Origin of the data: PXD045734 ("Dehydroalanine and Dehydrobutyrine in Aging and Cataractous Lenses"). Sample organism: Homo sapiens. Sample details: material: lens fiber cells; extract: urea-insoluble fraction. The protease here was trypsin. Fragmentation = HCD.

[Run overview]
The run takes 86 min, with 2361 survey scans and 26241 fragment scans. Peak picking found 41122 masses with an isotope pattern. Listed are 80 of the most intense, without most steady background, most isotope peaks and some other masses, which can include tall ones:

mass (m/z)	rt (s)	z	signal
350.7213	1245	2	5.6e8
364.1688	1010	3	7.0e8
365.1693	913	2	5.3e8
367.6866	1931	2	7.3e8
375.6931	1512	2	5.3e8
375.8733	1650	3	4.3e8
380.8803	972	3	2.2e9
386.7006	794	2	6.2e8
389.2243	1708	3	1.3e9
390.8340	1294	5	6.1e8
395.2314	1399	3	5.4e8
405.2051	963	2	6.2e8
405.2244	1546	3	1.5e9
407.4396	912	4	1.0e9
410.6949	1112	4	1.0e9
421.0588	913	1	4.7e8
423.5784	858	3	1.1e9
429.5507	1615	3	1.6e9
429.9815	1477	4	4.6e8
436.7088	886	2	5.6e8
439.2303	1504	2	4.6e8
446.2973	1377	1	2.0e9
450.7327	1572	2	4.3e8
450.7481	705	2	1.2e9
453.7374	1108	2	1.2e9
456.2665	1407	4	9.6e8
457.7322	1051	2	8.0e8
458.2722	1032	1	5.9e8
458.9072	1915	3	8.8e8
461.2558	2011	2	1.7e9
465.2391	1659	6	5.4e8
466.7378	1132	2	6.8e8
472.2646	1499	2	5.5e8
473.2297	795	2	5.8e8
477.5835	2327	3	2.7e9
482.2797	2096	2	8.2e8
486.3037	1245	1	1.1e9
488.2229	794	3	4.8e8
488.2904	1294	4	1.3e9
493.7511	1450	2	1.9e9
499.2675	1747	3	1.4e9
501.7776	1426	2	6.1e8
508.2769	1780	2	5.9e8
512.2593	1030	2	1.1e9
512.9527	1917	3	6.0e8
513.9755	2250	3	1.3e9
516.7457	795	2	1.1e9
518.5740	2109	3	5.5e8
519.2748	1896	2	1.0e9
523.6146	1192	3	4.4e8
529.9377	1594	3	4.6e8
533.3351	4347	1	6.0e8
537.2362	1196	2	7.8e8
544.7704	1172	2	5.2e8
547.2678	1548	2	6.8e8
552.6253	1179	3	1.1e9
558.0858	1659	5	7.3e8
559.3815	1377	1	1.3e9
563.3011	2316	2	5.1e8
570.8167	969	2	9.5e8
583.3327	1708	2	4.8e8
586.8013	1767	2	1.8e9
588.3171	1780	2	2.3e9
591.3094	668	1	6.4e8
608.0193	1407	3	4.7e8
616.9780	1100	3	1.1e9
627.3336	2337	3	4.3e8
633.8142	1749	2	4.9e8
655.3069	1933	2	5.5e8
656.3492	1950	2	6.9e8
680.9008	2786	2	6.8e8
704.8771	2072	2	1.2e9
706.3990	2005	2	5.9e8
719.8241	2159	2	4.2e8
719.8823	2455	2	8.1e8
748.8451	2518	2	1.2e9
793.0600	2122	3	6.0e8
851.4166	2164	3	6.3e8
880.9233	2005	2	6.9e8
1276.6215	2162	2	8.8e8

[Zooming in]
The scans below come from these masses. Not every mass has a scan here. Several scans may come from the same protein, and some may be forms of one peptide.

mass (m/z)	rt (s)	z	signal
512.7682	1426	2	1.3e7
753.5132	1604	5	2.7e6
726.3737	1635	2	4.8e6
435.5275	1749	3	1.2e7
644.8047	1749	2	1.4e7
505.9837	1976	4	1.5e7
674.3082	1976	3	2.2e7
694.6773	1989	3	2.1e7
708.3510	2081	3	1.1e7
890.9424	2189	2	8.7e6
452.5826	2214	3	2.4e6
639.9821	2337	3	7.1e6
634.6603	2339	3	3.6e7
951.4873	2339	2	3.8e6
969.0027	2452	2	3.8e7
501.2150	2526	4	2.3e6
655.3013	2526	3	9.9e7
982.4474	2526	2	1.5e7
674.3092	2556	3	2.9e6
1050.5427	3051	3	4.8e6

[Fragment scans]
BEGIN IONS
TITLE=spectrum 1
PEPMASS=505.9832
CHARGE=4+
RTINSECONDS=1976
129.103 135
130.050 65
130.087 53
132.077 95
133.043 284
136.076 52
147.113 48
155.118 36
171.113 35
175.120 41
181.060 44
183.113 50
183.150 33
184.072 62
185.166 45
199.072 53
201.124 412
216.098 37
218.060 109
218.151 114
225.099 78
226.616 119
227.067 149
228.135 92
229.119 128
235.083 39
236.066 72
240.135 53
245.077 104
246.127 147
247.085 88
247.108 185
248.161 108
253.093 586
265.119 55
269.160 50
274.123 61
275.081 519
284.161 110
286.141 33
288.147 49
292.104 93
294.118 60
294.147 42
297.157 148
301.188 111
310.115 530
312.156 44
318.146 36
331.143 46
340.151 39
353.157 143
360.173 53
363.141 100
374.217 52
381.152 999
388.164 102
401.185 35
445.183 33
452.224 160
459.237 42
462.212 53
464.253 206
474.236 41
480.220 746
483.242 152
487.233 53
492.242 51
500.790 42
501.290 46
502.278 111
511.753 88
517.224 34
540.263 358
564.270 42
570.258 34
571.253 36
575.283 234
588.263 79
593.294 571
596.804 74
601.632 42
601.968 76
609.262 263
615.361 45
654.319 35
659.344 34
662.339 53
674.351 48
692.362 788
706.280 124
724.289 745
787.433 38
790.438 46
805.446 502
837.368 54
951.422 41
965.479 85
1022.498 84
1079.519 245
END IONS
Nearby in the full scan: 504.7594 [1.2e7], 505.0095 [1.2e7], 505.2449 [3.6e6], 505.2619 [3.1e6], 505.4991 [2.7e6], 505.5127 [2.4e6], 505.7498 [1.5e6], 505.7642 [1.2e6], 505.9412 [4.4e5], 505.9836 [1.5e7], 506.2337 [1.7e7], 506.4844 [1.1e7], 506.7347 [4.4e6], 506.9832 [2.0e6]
Candidate: no peptide assigned

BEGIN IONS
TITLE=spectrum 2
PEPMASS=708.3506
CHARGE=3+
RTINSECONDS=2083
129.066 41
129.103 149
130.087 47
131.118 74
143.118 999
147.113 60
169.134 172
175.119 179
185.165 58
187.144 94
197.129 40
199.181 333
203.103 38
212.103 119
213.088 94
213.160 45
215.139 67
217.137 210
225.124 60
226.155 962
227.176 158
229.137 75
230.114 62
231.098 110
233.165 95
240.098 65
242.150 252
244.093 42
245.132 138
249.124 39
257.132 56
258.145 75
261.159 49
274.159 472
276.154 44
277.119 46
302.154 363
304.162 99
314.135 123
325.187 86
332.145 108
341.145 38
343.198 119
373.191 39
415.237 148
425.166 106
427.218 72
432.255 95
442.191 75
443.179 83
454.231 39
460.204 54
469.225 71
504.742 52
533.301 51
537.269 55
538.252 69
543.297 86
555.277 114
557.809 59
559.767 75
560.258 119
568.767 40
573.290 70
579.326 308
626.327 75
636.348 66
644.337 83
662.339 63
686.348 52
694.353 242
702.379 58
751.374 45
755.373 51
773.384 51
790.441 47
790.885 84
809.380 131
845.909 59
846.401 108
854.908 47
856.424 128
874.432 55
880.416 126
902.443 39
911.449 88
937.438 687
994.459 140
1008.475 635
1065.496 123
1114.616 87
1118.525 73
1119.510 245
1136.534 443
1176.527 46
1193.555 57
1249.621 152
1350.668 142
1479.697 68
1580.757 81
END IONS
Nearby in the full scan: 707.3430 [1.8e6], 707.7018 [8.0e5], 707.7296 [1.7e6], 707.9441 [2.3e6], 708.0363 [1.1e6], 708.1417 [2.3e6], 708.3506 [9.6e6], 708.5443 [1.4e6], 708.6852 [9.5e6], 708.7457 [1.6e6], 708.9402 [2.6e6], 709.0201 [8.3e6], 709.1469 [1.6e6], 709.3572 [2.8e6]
Candidate: [Carbamidomethyl]-LMLQTETIQAGADDFKER 65%
From: Phakinin (BFSP2, Q13515), if the peptide is right
Peak identities:
129.07	int. AG
143.12	a1
175.12	y1
187.14	int. TI-CO
197.13	int. TI-H2O
203.10	int. TE-CO
212.10	int. QT-H2O
213.09	int. TE-H2O
215.14	int. TI
217.14	int. ML-CO
230.11	int. QT
231.10	int. TE
242.15	int. LQ
244.09	int. GAD
245.13	int. ML
258.15	int. KE
274.16	a2
302.15	b2
304.16	y2
314.14	int. TET-H2O
325.19	int. LQT-H2O
332.15	int. TET
343.20	int. LQT
373.19	int. MLQ
415.24	b3
432.26	y3
460.20	int. QTET
469.23	y8++
504.74	y9++
543.30	b4
559.77	y10-H2O++
560.26	y10-NH3++
568.77	y10++
579.33	y4
626.33	b5-H2O
694.35	y5
755.37	b6-H2O
773.38	b6
790.89	y14++
809.38	y6
845.91	y15-H2O++
846.40	y15-NH3++
854.91	y15++
856.42	b7-H2O
874.43	b7
880.42	y7
902.44	y16-H2O++
911.45	y16++
937.44	y8
1008.48	y9
1118.53	y10-H2O
1119.51	y10-NH3
1136.53	y10
1249.62	y11
1350.67	y12
1479.70	y13
1580.76	y14

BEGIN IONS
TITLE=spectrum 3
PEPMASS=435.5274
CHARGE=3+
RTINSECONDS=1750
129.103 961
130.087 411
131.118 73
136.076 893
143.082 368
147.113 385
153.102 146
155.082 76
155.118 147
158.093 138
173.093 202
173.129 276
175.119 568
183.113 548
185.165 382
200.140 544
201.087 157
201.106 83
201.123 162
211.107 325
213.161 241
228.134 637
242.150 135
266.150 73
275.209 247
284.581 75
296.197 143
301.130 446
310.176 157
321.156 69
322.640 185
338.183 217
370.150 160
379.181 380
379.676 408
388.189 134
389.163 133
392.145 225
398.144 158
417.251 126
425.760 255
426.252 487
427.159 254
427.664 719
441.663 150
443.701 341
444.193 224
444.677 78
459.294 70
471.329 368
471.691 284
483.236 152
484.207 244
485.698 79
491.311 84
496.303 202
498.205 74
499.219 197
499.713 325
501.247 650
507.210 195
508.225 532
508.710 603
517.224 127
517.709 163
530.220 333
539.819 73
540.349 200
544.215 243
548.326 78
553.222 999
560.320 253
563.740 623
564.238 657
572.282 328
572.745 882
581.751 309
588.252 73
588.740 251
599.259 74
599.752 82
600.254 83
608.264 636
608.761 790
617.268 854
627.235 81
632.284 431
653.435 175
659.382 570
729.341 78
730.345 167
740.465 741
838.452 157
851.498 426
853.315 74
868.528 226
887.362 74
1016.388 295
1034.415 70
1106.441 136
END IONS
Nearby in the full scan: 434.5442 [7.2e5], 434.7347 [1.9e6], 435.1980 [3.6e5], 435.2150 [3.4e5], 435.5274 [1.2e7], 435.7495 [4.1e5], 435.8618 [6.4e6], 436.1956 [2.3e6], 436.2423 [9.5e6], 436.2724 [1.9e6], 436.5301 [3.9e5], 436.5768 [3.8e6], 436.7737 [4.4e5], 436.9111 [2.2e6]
Candidate: unassigned

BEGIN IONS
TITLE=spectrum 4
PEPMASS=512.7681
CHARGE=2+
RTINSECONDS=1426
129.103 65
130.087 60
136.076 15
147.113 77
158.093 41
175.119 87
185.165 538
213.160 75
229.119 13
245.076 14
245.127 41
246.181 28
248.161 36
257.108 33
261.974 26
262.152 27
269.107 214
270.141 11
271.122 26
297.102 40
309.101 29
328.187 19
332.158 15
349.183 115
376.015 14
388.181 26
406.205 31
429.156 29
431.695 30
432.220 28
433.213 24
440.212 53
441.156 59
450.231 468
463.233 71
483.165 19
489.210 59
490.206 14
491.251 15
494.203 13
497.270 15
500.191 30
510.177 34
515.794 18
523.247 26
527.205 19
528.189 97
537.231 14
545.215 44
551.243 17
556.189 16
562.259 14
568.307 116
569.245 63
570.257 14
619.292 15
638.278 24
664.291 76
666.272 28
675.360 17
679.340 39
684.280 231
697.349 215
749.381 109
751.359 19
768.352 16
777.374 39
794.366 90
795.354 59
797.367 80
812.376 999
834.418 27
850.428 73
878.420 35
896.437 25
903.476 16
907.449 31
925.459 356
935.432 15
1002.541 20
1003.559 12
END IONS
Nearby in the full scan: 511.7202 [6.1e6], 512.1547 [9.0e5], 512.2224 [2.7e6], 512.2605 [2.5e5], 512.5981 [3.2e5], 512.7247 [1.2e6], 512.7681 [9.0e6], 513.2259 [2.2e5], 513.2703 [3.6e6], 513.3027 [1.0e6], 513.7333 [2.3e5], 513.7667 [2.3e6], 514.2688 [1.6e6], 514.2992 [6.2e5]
Candidate: no reliable match

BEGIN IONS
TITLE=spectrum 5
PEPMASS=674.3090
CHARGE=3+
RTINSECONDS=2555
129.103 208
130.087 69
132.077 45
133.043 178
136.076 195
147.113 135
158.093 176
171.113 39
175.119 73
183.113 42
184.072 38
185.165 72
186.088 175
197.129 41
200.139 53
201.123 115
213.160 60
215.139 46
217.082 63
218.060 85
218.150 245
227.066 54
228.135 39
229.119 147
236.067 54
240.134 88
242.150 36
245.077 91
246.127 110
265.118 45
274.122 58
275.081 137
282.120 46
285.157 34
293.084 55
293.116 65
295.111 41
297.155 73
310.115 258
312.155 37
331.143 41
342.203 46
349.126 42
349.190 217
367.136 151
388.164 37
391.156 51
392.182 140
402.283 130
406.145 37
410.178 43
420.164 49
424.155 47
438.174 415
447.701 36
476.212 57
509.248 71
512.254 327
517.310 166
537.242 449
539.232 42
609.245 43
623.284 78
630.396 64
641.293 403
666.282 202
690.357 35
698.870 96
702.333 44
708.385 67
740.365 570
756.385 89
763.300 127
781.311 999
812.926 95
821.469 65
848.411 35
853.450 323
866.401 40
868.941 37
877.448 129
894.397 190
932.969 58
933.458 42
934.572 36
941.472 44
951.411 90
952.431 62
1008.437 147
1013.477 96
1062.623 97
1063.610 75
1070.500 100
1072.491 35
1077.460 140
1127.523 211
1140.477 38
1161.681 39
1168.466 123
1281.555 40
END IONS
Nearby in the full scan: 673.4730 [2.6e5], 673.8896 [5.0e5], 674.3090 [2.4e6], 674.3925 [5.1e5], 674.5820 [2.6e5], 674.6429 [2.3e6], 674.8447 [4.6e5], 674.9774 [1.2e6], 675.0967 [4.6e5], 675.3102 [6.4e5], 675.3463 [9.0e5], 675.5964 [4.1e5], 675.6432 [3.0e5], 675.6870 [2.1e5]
Candidate: [Carbamidomethyl]-DHGAVEDLGGC[Carbamidomethyl]LVEYMAK 50% / DH[Carbamidomethyl]GAVEDLGGC[Carbamidomethyl]LVEYMAK 20%
The doubt is over which residue is modified.
From: Phakinin (BFSP2, Q13515), if the peptide is right
Peak identities, assuming the first:
129.10	y1-H2O
130.09	y1-NH3
133.04	imm. C(cam)
136.08	imm. Y
147.11	y1
171.11	int. AV
184.07	b3++
185.17	int. LV-CO
200.14	y2-H2O
201.12	y2-NH3
213.16	int. LV
217.08	int. ED-CO
218.06	int. GC[Carbamidomethyl]
218.15	y2
227.07	int. ED-H2O
228.14	int. GAV
229.12	int. VE
245.08	int. ED
246.13	int. C[Carbamidomethyl]L-CO
274.12	int. C[Carbamidomethyl]L
275.08	int. GGC[Carbamidomethyl]
282.12	a2
295.11	int. YM
310.12	b2
331.14	int. GC[Carbamidomethyl]L
342.20	int. LVE
349.13	b3-H2O
349.19	y3
367.14	b3
388.16	int. LGGC[Carbamidomethyl]
391.16	b7++
392.18	int. VEY
406.15	int. EYM-H2O
410.18	a4
420.16	b4-H2O
424.16	int. EYM
438.17	b4
447.70	b8++
476.21	b9++
509.25	a5
512.25	y4
537.24	b5
623.28	y5-H2O
641.29	y5
666.28	b6
740.37	y6
763.30	b7-H2O
781.31	b7
853.45	y7
866.40	a8
894.40	b8
951.41	b9
1008.44	b10
1013.48	y8
1070.50	y9
1127.52	y10
1140.48	a11
1168.47	b11
1281.56	b12

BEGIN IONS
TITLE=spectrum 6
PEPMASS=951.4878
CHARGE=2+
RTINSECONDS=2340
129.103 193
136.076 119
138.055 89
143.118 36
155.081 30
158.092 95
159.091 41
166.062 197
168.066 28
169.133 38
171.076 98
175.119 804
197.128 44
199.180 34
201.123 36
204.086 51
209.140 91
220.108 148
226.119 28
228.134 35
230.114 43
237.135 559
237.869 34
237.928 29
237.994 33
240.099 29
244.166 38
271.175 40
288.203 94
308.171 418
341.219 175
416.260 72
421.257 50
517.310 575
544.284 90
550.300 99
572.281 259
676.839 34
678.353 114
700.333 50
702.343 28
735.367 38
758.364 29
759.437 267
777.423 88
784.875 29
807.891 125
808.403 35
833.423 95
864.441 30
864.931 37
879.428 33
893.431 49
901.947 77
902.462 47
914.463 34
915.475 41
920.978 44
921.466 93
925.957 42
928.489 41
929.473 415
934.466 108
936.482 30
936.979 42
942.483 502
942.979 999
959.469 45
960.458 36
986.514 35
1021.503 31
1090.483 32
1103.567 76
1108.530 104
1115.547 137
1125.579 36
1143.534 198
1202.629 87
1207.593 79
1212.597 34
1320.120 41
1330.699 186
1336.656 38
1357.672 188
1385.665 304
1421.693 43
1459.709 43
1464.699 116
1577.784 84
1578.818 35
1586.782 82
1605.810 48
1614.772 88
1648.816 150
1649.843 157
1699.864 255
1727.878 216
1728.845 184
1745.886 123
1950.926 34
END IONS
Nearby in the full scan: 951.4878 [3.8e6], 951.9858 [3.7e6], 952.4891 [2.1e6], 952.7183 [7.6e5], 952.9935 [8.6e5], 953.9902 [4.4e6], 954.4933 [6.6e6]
Candidate: VHALEQVSQELETQLR + a sodium ion in place of a proton (+21.982 Da) (site open) 90%
From: Phakinin (BFSP2, Q13515)
Peak identities:
158.09	y1-NH3
175.12	y1
209.14	a2
228.13	int. QV
230.11	int. TQ
237.14	b2
271.18	y2-NH3
288.20	y2
308.17	b3
416.26	y3
421.26	b4
517.31	y4
544.28	a5
572.28	b5
700.33	b6
759.44	y6
807.89	b14++
833.42	y14++
864.44	b15++
893.43	y15-NH3++
901.95	y15++
942.48	parent-H2O++
942.98	parent-NH3++
1103.57	y9
1115.55	a10
1143.53	b10
1202.63	y10
1330.70	y11
1357.67	a12
1385.67	b12
1464.70	y12-NH3
1577.78	y13-NH3
1586.78	a14
1614.77	b14
1648.82	y14-NH3
1699.86	a15
1727.88	b15

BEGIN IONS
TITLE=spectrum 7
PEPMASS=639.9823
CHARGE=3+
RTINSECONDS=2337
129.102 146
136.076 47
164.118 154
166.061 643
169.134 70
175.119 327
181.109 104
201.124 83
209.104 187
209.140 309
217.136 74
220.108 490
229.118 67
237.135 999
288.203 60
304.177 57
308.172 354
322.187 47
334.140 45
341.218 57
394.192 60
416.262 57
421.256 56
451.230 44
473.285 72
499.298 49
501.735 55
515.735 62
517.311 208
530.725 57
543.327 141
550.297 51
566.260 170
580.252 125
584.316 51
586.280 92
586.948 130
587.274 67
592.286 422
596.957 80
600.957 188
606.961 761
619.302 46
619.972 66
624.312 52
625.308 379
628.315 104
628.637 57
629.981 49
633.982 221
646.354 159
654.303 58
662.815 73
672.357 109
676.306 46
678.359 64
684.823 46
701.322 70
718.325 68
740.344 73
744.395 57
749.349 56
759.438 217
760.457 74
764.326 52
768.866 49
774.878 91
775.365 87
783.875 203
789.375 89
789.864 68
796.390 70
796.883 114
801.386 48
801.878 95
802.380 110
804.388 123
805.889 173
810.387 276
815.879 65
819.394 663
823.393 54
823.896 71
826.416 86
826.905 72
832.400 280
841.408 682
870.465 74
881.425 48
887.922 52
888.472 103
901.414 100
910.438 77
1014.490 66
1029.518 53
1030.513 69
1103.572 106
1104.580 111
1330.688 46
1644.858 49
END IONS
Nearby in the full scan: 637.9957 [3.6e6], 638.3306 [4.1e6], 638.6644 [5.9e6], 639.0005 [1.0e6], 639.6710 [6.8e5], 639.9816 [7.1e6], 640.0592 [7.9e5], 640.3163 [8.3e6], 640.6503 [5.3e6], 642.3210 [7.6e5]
Candidate: no peptide assigned

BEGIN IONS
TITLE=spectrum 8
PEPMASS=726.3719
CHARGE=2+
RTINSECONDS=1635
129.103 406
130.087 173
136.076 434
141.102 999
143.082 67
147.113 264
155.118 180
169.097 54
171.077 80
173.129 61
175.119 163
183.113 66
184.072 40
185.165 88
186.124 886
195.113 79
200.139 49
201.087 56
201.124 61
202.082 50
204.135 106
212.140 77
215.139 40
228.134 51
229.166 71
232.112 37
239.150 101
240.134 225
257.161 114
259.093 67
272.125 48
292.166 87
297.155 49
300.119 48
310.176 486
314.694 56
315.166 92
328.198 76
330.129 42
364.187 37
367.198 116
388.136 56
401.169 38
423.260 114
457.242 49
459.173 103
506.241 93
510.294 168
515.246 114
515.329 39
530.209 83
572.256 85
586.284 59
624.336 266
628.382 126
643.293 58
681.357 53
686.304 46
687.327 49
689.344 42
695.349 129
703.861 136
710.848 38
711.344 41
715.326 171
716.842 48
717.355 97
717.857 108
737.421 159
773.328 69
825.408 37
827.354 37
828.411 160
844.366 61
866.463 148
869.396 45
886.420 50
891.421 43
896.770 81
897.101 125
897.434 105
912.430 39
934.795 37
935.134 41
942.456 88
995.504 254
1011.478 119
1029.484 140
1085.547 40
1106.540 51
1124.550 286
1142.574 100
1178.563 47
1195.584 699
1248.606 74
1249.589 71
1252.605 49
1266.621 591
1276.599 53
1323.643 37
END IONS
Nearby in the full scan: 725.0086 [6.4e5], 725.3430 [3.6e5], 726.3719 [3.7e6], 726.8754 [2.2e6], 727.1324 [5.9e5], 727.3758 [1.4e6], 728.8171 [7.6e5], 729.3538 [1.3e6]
Candidate: [Carbamidomethyl]-KAAEEEINSLYK 75% / K[Carbamidomethyl]AAEEEINSLYK 15%
The doubt is over which residue is modified.
From: Phakinin (BFSP2, Q13515)
Peak identities, assuming the first:
129.10	y1-H2O
130.09	y1-NH3
136.08	imm. Y
143.08	int. AA
147.11	y1
173.13	int. SL-CO
183.11	int. SL-H2O
184.07	int. NS-H2O
186.12	b1
200.14	int. IN-CO
201.09	int. AE
201.12	int. SL
202.08	int. NS
228.13	int. IN
229.17	a2
239.15	b2-H2O
240.13	b2-NH3
257.16	b2
259.09	int. EE
272.13	int. AAE
292.17	y2-H2O
297.16	int. INS-H2O
310.18	y2
315.17	int. INS
328.20	b3
330.13	int. AEE
364.19	int. SLY
388.14	int. EEE
401.17	int. AAEE
423.26	y3
457.24	b4
459.17	int. AEEE
506.24	b9-H2O++
510.29	y4
515.25	b9++
586.28	b5
624.34	y5
687.33	a6
715.33	b6
717.86	parent-NH3++
737.42	y6
828.41	b7
866.46	y7
942.46	b8
995.50	y8
1011.48	b9-H2O
1029.48	b9
1106.54	y9-H2O
1124.55	y9
1142.57	b10
1178.56	y10-NH3
1195.58	y10
1248.61	y11-H2O
1249.59	y11-NH3
1266.62	y11

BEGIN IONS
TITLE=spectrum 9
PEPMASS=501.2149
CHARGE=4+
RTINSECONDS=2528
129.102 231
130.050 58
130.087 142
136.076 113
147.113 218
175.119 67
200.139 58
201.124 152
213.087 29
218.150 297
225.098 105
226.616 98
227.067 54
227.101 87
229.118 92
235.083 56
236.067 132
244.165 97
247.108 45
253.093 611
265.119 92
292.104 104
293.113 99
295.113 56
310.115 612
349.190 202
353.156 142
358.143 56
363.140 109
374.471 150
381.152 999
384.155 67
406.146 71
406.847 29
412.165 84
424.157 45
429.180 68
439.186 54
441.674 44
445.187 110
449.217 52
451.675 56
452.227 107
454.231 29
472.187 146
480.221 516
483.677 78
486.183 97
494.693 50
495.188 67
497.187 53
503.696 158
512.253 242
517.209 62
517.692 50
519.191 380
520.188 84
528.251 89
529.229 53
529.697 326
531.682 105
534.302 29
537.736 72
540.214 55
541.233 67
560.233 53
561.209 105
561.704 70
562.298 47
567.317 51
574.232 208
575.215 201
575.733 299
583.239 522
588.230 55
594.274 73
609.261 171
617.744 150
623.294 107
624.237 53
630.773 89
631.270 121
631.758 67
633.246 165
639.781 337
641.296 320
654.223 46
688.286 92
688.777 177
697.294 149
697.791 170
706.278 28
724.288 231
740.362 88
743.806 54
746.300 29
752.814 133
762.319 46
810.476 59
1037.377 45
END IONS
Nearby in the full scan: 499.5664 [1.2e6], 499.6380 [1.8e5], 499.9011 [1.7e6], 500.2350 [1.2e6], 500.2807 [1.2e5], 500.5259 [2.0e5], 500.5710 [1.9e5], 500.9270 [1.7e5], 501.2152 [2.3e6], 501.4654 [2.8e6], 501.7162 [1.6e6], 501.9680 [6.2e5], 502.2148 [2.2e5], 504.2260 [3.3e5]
Candidate: none found

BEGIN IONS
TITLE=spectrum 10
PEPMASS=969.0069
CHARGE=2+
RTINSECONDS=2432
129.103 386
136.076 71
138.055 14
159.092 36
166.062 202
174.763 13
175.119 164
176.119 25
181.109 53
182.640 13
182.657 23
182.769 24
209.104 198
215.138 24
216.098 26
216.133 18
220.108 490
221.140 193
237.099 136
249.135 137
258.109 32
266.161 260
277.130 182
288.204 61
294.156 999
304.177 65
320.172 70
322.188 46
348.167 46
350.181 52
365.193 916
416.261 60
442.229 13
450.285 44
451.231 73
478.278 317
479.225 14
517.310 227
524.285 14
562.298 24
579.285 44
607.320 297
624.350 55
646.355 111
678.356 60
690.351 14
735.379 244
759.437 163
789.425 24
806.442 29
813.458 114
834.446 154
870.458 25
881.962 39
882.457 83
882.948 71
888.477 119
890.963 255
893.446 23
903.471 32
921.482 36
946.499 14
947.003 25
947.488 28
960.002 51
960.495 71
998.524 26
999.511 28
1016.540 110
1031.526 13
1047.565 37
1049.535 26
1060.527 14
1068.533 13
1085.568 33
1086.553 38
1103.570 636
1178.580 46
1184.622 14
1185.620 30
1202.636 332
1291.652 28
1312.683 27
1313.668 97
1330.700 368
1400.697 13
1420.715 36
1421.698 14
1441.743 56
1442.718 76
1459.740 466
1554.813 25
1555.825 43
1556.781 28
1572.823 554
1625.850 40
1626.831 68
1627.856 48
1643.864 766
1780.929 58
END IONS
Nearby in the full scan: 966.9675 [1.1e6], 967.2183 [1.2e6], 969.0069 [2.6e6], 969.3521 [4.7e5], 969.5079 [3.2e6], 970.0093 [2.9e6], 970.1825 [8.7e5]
Relative to scan 6, the neutral mass is about 35.04 Da heavier. Shared peaks include scan 6's y1, y2, y3, y4, y6, y9, y10 and y11. Shifted by that mass: scan 6's b5 to 607.32, b6 to 735.38, b10 to 1178.58, b12 to 1420.72.
Candidate: [Carbamidomethyl]-VHALEQVSQELETQLR 80%
From: Phakinin (BFSP2, Q13515), if the peptide is right
Peak identities:
129.10	a1
175.12	y1
181.11	int. HA-CO
209.10	int. HA
216.10	int. SQ
258.11	int. EQ
266.16	a2
288.20	y2
294.16	b2
322.19	int. HAL
365.19	b3
416.26	y3
442.23	int. ALEQ
450.29	a4
451.23	int. HALE
478.28	b4
517.31	y4
607.32	b5
646.36	y5
735.38	b6
759.44	y6
834.45	b7
882.46	y15-NH3++
888.48	y7
890.96	y15++
903.47	b8-H2O
921.48	b8
960.00	parent-H2O++
960.50	parent-NH3++
998.52	y8-H2O
999.51	y8-NH3
1016.54	y8
1031.53	b9-H2O
1049.54	b9
1085.57	y9-H2O
1086.55	y9-NH3
1103.57	y9
1178.58	b10
1184.62	y10-H2O
1185.62	y10-NH3
1202.64	y10
1312.68	y11-H2O
1313.67	y11-NH3
1330.70	y11
1420.72	b12
1441.74	y12-H2O
1442.72	y12-NH3
1459.74	y12
1554.81	y13-H2O
1555.83	y13-H2O iso1
1572.82	y13
1625.85	y14-H2O
1626.83	y14-NH3
1643.86	y14
1780.93	y15

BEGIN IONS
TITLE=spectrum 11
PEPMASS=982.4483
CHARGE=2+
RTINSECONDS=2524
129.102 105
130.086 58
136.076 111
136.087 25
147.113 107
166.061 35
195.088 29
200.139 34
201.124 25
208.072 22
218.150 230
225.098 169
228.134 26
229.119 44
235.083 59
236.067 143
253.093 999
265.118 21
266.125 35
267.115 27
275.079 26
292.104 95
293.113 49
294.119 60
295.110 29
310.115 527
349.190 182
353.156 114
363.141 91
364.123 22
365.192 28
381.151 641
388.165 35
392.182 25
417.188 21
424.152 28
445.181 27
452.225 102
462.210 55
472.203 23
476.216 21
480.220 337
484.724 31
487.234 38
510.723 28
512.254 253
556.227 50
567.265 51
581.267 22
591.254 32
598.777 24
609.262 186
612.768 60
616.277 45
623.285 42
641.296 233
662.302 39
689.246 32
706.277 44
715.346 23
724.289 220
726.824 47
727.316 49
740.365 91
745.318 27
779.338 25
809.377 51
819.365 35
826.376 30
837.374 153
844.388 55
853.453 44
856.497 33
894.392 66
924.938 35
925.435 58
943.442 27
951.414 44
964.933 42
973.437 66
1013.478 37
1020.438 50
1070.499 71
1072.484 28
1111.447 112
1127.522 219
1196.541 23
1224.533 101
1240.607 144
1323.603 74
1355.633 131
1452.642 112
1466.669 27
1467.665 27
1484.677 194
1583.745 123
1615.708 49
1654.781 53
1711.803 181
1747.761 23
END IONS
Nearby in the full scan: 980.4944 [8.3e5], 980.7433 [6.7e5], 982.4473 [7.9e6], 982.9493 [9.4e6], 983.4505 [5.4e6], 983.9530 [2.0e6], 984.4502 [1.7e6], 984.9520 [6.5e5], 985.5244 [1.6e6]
Candidate: DHGAVEDLGGC[Carbamidomethyl]LVEYMAK 99%
From: Phakinin (BFSP2, Q13515)
Peak identities:
129.10	y1-H2O
130.09	y1-NH3
136.08	imm. Y
147.11	y1
195.09	int. HG
200.14	y2-H2O
201.12	y2-NH3
218.15	y2
225.10	a2
228.13	int. GAV
229.12	int. VE
235.08	b2-H2O
253.09	b2
265.12	int. EY-CO
266.13	int. HGA
267.12	int. YM-CO
275.08	int. GGC[Carbamidomethyl]
292.10	b3-H2O
293.11	int. EY
295.11	int. YM
310.12	b3
349.19	y3
353.16	a4
363.14	b4-H2O
365.19	int. HGAV
381.15	b4
388.17	int. LGGC[Carbamidomethyl]
392.18	int. VEY
424.15	int. EYM
452.23	a5
462.21	b5-H2O
476.22	b10++
480.22	b5
512.25	y4
556.23	b11++
581.27	a6
591.25	b6-H2O
609.26	b6
612.77	b12++
623.29	y5-H2O
641.30	y5
662.30	b13++
706.28	b7-H2O
724.29	b7
726.82	b14++
740.37	y6
809.38	a8
819.37	b8-H2O
837.37	b8
853.45	y7
894.39	b9
924.94	y17++
925.44	y17++ iso1
951.41	b10
973.44	parent-H2O++
1013.48	y8
1070.50	y9
1111.45	b11
1127.52	y10
1196.54	a12
1224.53	b12
1240.61	y11
1323.60	b13
1355.63	y12
1452.64	b14
1466.67	y13-H2O
1467.67	y13-H2O iso1
1484.68	y13
1583.75	y14
1615.71	b15
1654.78	y15
1711.80	y16

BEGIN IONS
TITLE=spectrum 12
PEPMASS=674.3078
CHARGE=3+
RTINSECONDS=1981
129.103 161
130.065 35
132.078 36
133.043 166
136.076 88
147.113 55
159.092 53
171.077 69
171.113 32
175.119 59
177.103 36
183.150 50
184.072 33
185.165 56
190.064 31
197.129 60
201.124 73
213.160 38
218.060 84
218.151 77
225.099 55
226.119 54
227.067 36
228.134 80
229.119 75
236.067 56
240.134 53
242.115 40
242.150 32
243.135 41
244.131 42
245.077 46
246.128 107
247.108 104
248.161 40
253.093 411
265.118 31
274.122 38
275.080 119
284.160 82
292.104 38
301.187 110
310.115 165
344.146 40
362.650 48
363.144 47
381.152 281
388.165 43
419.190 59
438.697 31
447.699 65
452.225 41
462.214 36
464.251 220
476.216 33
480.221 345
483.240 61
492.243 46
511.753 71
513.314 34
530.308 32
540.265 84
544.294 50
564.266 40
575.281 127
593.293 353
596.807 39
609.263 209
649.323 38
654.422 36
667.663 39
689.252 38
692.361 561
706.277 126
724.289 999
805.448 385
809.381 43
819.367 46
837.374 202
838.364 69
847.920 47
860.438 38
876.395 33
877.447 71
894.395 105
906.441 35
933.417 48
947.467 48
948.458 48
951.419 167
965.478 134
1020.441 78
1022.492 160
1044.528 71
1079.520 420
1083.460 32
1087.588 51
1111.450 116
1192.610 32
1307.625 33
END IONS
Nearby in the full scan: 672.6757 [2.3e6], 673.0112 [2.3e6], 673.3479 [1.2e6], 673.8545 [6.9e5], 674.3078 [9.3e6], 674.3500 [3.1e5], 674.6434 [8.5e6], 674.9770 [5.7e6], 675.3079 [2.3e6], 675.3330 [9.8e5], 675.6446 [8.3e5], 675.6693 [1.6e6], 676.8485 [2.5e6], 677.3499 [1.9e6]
Candidate: DHGAVEDLGGC[Carbamidomethyl]LVE[Carbamidomethyl]YMAK 40% / DHGAVEDLGGC[Carbamidomethyl]LVEYM[Carbamidomethyl]AK 35%
The doubt is over which residue is modified.
From: Phakinin (BFSP2, Q13515), if the peptide is right
Peak identities, assuming the first:
129.10	y1-H2O
133.04	imm. C(cam)
136.08	imm. Y
147.11	y1
171.11	int. AV
185.17	int. LV-CO
190.06	int. GC[Carbamidomethyl]-CO
201.12	y2-NH3
213.16	int. LV
218.06	int. GC[Carbamidomethyl]
218.15	y2
225.10	a2
227.07	int. ED-H2O
228.13	int. GAV
229.12	int. VE
245.08	int. ED
246.13	int. C[Carbamidomethyl]L-CO
253.09	b2
274.12	int. C[Carbamidomethyl]L
275.08	int. GGC[Carbamidomethyl]
292.10	b3-H2O
310.12	b3
344.15	int. VED
362.65	b7++
363.14	b4-H2O
381.15	b4
388.17	int. LGGC[Carbamidomethyl]
419.19	b8++
438.70	b9-H2O++
447.70	b9++
452.23	a5
462.21	b5-H2O
476.22	b10++
480.22	b5
564.27	y9++
609.26	b6
649.32	y11++
706.28	b7-H2O
724.29	b7
809.38	a8
819.37	b8-H2O
837.37	b8
894.40	b9
951.42	b10
1083.46	a11
1111.45	b11

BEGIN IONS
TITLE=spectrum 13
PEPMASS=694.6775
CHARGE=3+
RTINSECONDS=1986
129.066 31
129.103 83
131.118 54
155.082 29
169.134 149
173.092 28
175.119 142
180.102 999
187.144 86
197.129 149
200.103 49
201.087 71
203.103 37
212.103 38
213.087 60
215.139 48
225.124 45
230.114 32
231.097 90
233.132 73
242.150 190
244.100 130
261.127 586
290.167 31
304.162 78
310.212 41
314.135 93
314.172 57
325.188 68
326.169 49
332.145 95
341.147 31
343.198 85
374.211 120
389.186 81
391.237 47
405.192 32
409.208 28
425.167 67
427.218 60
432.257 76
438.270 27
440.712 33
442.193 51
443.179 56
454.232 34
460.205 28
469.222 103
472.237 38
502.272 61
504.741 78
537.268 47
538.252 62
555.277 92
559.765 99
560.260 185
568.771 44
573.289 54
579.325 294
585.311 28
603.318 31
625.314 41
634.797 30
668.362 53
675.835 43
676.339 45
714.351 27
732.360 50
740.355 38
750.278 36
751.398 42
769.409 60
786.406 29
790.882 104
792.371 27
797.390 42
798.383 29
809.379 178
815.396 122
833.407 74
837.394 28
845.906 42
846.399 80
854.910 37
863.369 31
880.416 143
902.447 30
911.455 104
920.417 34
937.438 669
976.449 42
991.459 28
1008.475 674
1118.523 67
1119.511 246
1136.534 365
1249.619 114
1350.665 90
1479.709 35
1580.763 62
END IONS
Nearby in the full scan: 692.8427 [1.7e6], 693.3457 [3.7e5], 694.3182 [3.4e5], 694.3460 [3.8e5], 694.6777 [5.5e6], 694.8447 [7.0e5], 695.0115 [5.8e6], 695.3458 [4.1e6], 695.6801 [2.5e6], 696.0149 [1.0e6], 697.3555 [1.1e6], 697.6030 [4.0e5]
Candidate: LM[Oxidation]LQTETIQAGADDFKER 99%
From: Phakinin (BFSP2, Q13515)
Peak identities:
129.07	int. AG
175.12	y1
187.14	int. TI-CO
197.13	b2-CH4SO
200.10	int. QA
203.10	int. TE-CO
212.10	int. QT-H2O
213.09	int. TE-H2O
215.14	int. TI
230.11	int. QT
231.10	int. TE
233.13	a2
242.15	int. LQ
261.13	b2
290.17	y4++
304.16	y2
310.21	b3-CH4SO
314.14	int. TET-H2O
325.19	int. LQT-H2O
332.15	int. TET
343.20	int. LQT
374.21	b3
389.19	int. M[Oxidation]LQ
405.19	y6++
432.26	y3
438.27	b4-CH4SO
440.71	y7++
460.21	int. QTET
469.22	y8++
472.24	int. LQTE
502.27	b4
504.74	y9++
559.77	y10-H2O++
560.26	y10-NH3++
568.77	y10++
579.33	y4
585.31	b5-H2O
603.32	b5
625.31	y11++
668.36	b6-CH4SO
675.84	y12++
676.34	y5-H2O
714.35	b6-H2O
732.36	b6
740.36	y13++
769.41	b7-CH4SO
790.88	y14++
809.38	y6
815.40	b7-H2O
833.41	b7
845.91	y15-H2O++
846.40	y15-NH3++
854.91	y15++
880.42	y7
902.45	y16-H2O++
911.46	y16++
920.42	y8-NH3
937.44	y8
976.45	y17-NH3++
1008.48	y9
1118.52	y10-H2O
1119.51	y10-NH3
1136.53	y10
1249.62	y11
1350.67	y12
1479.71	y13
1580.76	y14

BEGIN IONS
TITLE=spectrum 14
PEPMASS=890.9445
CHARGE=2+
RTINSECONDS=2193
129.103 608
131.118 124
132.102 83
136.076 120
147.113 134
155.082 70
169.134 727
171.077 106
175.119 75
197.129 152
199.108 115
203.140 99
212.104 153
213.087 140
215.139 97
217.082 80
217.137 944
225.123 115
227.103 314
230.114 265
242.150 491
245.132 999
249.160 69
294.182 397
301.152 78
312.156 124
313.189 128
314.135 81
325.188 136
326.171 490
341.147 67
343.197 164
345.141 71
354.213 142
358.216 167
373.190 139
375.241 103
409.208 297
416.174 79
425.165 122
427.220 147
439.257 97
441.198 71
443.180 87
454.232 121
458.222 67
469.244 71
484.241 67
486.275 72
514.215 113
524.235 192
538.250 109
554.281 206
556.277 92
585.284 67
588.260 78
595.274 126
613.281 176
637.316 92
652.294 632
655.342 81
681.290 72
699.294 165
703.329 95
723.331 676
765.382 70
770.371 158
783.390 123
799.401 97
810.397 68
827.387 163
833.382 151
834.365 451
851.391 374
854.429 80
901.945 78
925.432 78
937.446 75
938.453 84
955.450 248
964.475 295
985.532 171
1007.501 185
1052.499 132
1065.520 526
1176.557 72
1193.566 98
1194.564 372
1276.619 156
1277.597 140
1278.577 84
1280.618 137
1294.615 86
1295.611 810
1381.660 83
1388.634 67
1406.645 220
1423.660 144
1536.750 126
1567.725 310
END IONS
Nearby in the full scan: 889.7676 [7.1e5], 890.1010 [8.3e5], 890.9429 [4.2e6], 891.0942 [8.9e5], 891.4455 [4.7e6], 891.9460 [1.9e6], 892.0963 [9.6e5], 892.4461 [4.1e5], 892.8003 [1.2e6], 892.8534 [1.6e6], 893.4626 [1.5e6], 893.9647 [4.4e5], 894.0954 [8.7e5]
Candidate: LMLQTETIQAGADDFK 99%
From: Phakinin (BFSP2, Q13515)
Peak identities:
129.10	y1-H2O
147.11	y1
197.13	int. TI-H2O
212.10	int. QT-H2O
215.14	int. TI
217.14	a2
230.11	int. QT
242.15	int. LQ
245.13	b2
294.18	y2
313.19	int. IQA
325.19	int. LQT-H2O
343.20	int. LQT
358.22	b3
373.19	int. MLQ
409.21	y3
469.24	b4-NH3
486.28	b4
524.24	y4
595.27	y5
652.29	y6
703.33	y13-H2O++
723.33	y7
799.40	b7-H2O
833.38	y8-H2O
834.37	y8-NH3
851.39	y8
964.48	y9
1065.52	y10
1176.56	y11-H2O
1194.56	y11
1277.60	y12-H2O
1278.58	y12-NH3
1295.61	y12
1406.65	y13-NH3
1423.66	y13
1536.75	y14

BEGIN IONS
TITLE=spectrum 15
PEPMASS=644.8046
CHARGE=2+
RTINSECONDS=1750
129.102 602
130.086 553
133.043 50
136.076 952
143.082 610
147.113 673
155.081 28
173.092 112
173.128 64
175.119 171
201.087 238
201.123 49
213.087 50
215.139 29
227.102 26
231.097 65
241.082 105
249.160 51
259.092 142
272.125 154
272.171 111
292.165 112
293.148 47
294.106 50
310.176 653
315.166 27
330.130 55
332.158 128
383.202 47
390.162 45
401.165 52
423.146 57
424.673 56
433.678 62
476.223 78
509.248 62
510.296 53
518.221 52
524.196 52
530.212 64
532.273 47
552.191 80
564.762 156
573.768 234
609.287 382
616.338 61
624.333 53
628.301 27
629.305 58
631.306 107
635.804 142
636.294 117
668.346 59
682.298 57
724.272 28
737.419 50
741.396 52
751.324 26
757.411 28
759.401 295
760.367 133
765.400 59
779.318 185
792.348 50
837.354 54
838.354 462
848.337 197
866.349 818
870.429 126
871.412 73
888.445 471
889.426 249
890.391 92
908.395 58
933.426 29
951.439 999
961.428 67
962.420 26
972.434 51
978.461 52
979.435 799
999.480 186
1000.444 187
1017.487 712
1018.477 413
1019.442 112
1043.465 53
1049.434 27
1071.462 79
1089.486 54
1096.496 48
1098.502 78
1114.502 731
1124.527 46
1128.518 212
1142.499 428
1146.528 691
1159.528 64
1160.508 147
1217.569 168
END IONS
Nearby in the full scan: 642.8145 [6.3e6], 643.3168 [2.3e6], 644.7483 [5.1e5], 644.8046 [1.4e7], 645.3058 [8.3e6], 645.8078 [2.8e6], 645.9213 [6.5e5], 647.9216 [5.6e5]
Candidate: AAEEEINSLYK with a sodium ion in place of a proton (+21.982 Da) (unlocalised) 90%
From: Phakinin (BFSP2, Q13515)
Peak identities:
129.10	y1-H2O
130.09	y1-NH3
136.08	imm. Y
143.08	b2
147.11	y1
173.09	int. AE-CO
173.13	int. SL-CO
201.09	int. AE
201.12	int. SL
231.10	int. EE-CO
241.08	int. EE-H2O
259.09	int. EE
272.13	b3
292.17	y2-H2O
293.15	y2-NH3
310.18	y2
315.17	int. INS
330.13	int. AEE
401.17	b4
509.25	y8++
510.30	y4
524.20	a5
552.19	b5
564.76	y9-H2O++
573.77	y9++
609.29	y10++
624.33	y5
635.80	parent-H2O++
636.29	parent-NH3++
737.42	y6
751.32	a7
779.32	b7
838.35	a8
848.34	b8-H2O
866.35	b8
870.43	y7-H2O
871.41	y7-NH3
888.45	y7
951.44	a9
961.43	b9-H2O
979.44	b9
999.48	y8-H2O
1017.49	y8
1114.50	a10
1128.52	y9-H2O
1142.50	b10
1146.53	y9
1217.57	y10

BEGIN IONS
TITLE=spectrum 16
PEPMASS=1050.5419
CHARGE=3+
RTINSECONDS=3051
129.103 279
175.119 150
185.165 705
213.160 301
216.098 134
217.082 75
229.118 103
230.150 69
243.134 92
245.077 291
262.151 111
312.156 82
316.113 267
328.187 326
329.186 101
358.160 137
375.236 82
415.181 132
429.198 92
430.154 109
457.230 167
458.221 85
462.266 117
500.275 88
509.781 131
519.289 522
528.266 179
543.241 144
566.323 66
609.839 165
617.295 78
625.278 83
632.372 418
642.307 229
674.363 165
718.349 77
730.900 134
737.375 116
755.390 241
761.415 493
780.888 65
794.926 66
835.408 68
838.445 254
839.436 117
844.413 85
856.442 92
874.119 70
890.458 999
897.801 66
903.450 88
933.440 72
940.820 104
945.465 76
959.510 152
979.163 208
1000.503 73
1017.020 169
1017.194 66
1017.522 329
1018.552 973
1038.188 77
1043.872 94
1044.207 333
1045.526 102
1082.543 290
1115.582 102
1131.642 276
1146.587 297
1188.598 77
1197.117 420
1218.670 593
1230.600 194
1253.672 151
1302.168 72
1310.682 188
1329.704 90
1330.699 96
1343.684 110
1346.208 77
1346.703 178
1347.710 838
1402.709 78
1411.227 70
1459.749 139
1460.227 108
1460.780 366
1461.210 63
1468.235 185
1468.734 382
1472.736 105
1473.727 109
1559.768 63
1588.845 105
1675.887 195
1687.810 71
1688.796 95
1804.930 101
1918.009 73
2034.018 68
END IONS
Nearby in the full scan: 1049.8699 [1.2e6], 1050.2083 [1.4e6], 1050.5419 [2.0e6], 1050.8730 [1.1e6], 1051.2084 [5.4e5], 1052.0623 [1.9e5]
Candidate: VIDEANLTKMDLESQIESLKEELGSLSR at M+2 99%
From: Phakinin (BFSP2, Q13515)
Peak identities:
175.12	y1
185.17	a2
213.16	b2
216.10	int. SQ
217.08	int. ES
229.12	int. ID
230.15	int. TK
243.13	int. LE
245.08	int. DE
262.15	y2
316.11	int. DEA
328.19	b3
358.16	int. IDE
375.24	y3
429.20	int. IDEA
430.15	int. DEAN
457.23	b4
458.22	int. LESQ
462.27	y4
500.28	a5
509.78	y9++
519.29	y5
528.27	b5
566.32	y10++
609.84	y11++
625.28	b6-NH3
632.37	y6
642.31	b6
674.36	y12++
730.90	y13++
737.38	b7-H2O
755.39	b7
761.42	y7
794.93	y14++
835.41	b15-H2O++
838.45	y15++
844.41	b15++
856.44	b8
890.46	y8
940.82	y25+++
959.51	y17++
979.16	y26+++
1017.02	y18++
1017.52	y18++ iso1
1018.55	y9
1043.87	parent-H2O+++
1044.21	parent-NH3+++
1082.54	y19++
1115.58	b10
1131.64	y10
1146.59	y20++
1188.60	y21-NH3++
1197.12	y21++
1218.67	y11
1230.60	b11
1253.67	y22++
1302.17	y23-NH3++
1310.68	y23++
1329.70	y12-H2O
1330.70	y12-NH3
1343.68	b12
1346.21	y24++
1346.70	y24++ iso1
1347.71	y12
1460.78	y13
1468.24	y26++
1468.73	y26++ iso1
1472.74	b13
1473.73	b13 iso1
1559.77	b14
1588.85	y14
1675.89	y15
1687.81	b15
1804.93	y16
1918.01	y17

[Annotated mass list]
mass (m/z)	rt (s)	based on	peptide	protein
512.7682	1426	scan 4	unknown	-
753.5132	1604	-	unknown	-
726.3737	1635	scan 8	[Carbamidomethyl]-KAAEEEINSLYK (site uncertain)	BFSP2
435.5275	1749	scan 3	unknown	-
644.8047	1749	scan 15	AAEEEINSLYK, carrying a sodium ion in place of a proton (+21.982 Da) at an undetermined site	BFSP2
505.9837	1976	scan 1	unknown	-
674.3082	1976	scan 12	DHGAVEDLGGC[Carbamidomethyl]LVE[Carbamidomethyl]YMAK (only a guess)	BFSP2, if the peptide is right
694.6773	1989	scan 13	LM[Oxidation]LQTETIQAGADDFKER	BFSP2
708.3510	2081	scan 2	[Carbamidomethyl]-LMLQTETIQAGADDFKER (uncertain)	BFSP2, if the peptide is right
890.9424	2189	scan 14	LMLQTETIQAGADDFK	BFSP2
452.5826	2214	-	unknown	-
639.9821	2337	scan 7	unknown	-
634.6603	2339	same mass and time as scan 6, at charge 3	VHALEQVSQELETQLR plus a sodium ion in place of a proton (+21.982 Da), site not determined	BFSP2
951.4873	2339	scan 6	VHALEQVSQELETQLR plus a sodium ion in place of a proton (+21.982 Da), site not determined	BFSP2
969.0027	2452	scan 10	[Carbamidomethyl]-VHALEQVSQELETQLR (uncertain)	BFSP2, if the peptide is right
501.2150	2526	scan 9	unknown	-
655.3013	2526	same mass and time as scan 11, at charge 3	DHGAVEDLGGC[Carbamidomethyl]LVEYMAK	BFSP2
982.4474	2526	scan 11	DHGAVEDLGGC[Carbamidomethyl]LVEYMAK	BFSP2
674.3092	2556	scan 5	[Carbamidomethyl]-DHGAVEDLGGC[Carbamidomethyl]LVEYMAK (uncertain)	BFSP2, if the peptide is right
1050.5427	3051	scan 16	VIDEANLTKMDLESQIESLKEELGSLSR at M+2	BFSP2

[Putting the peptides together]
- Scans 6, 8, 11, 13, 14, 15 and 16: 7 peptides of Phakinin (BFSP2, Q13515). These scans cover residues 104-137, 174-191 and 200-239 of its 415 residues. Scans 2, 5, 10 and 12 may belong here too.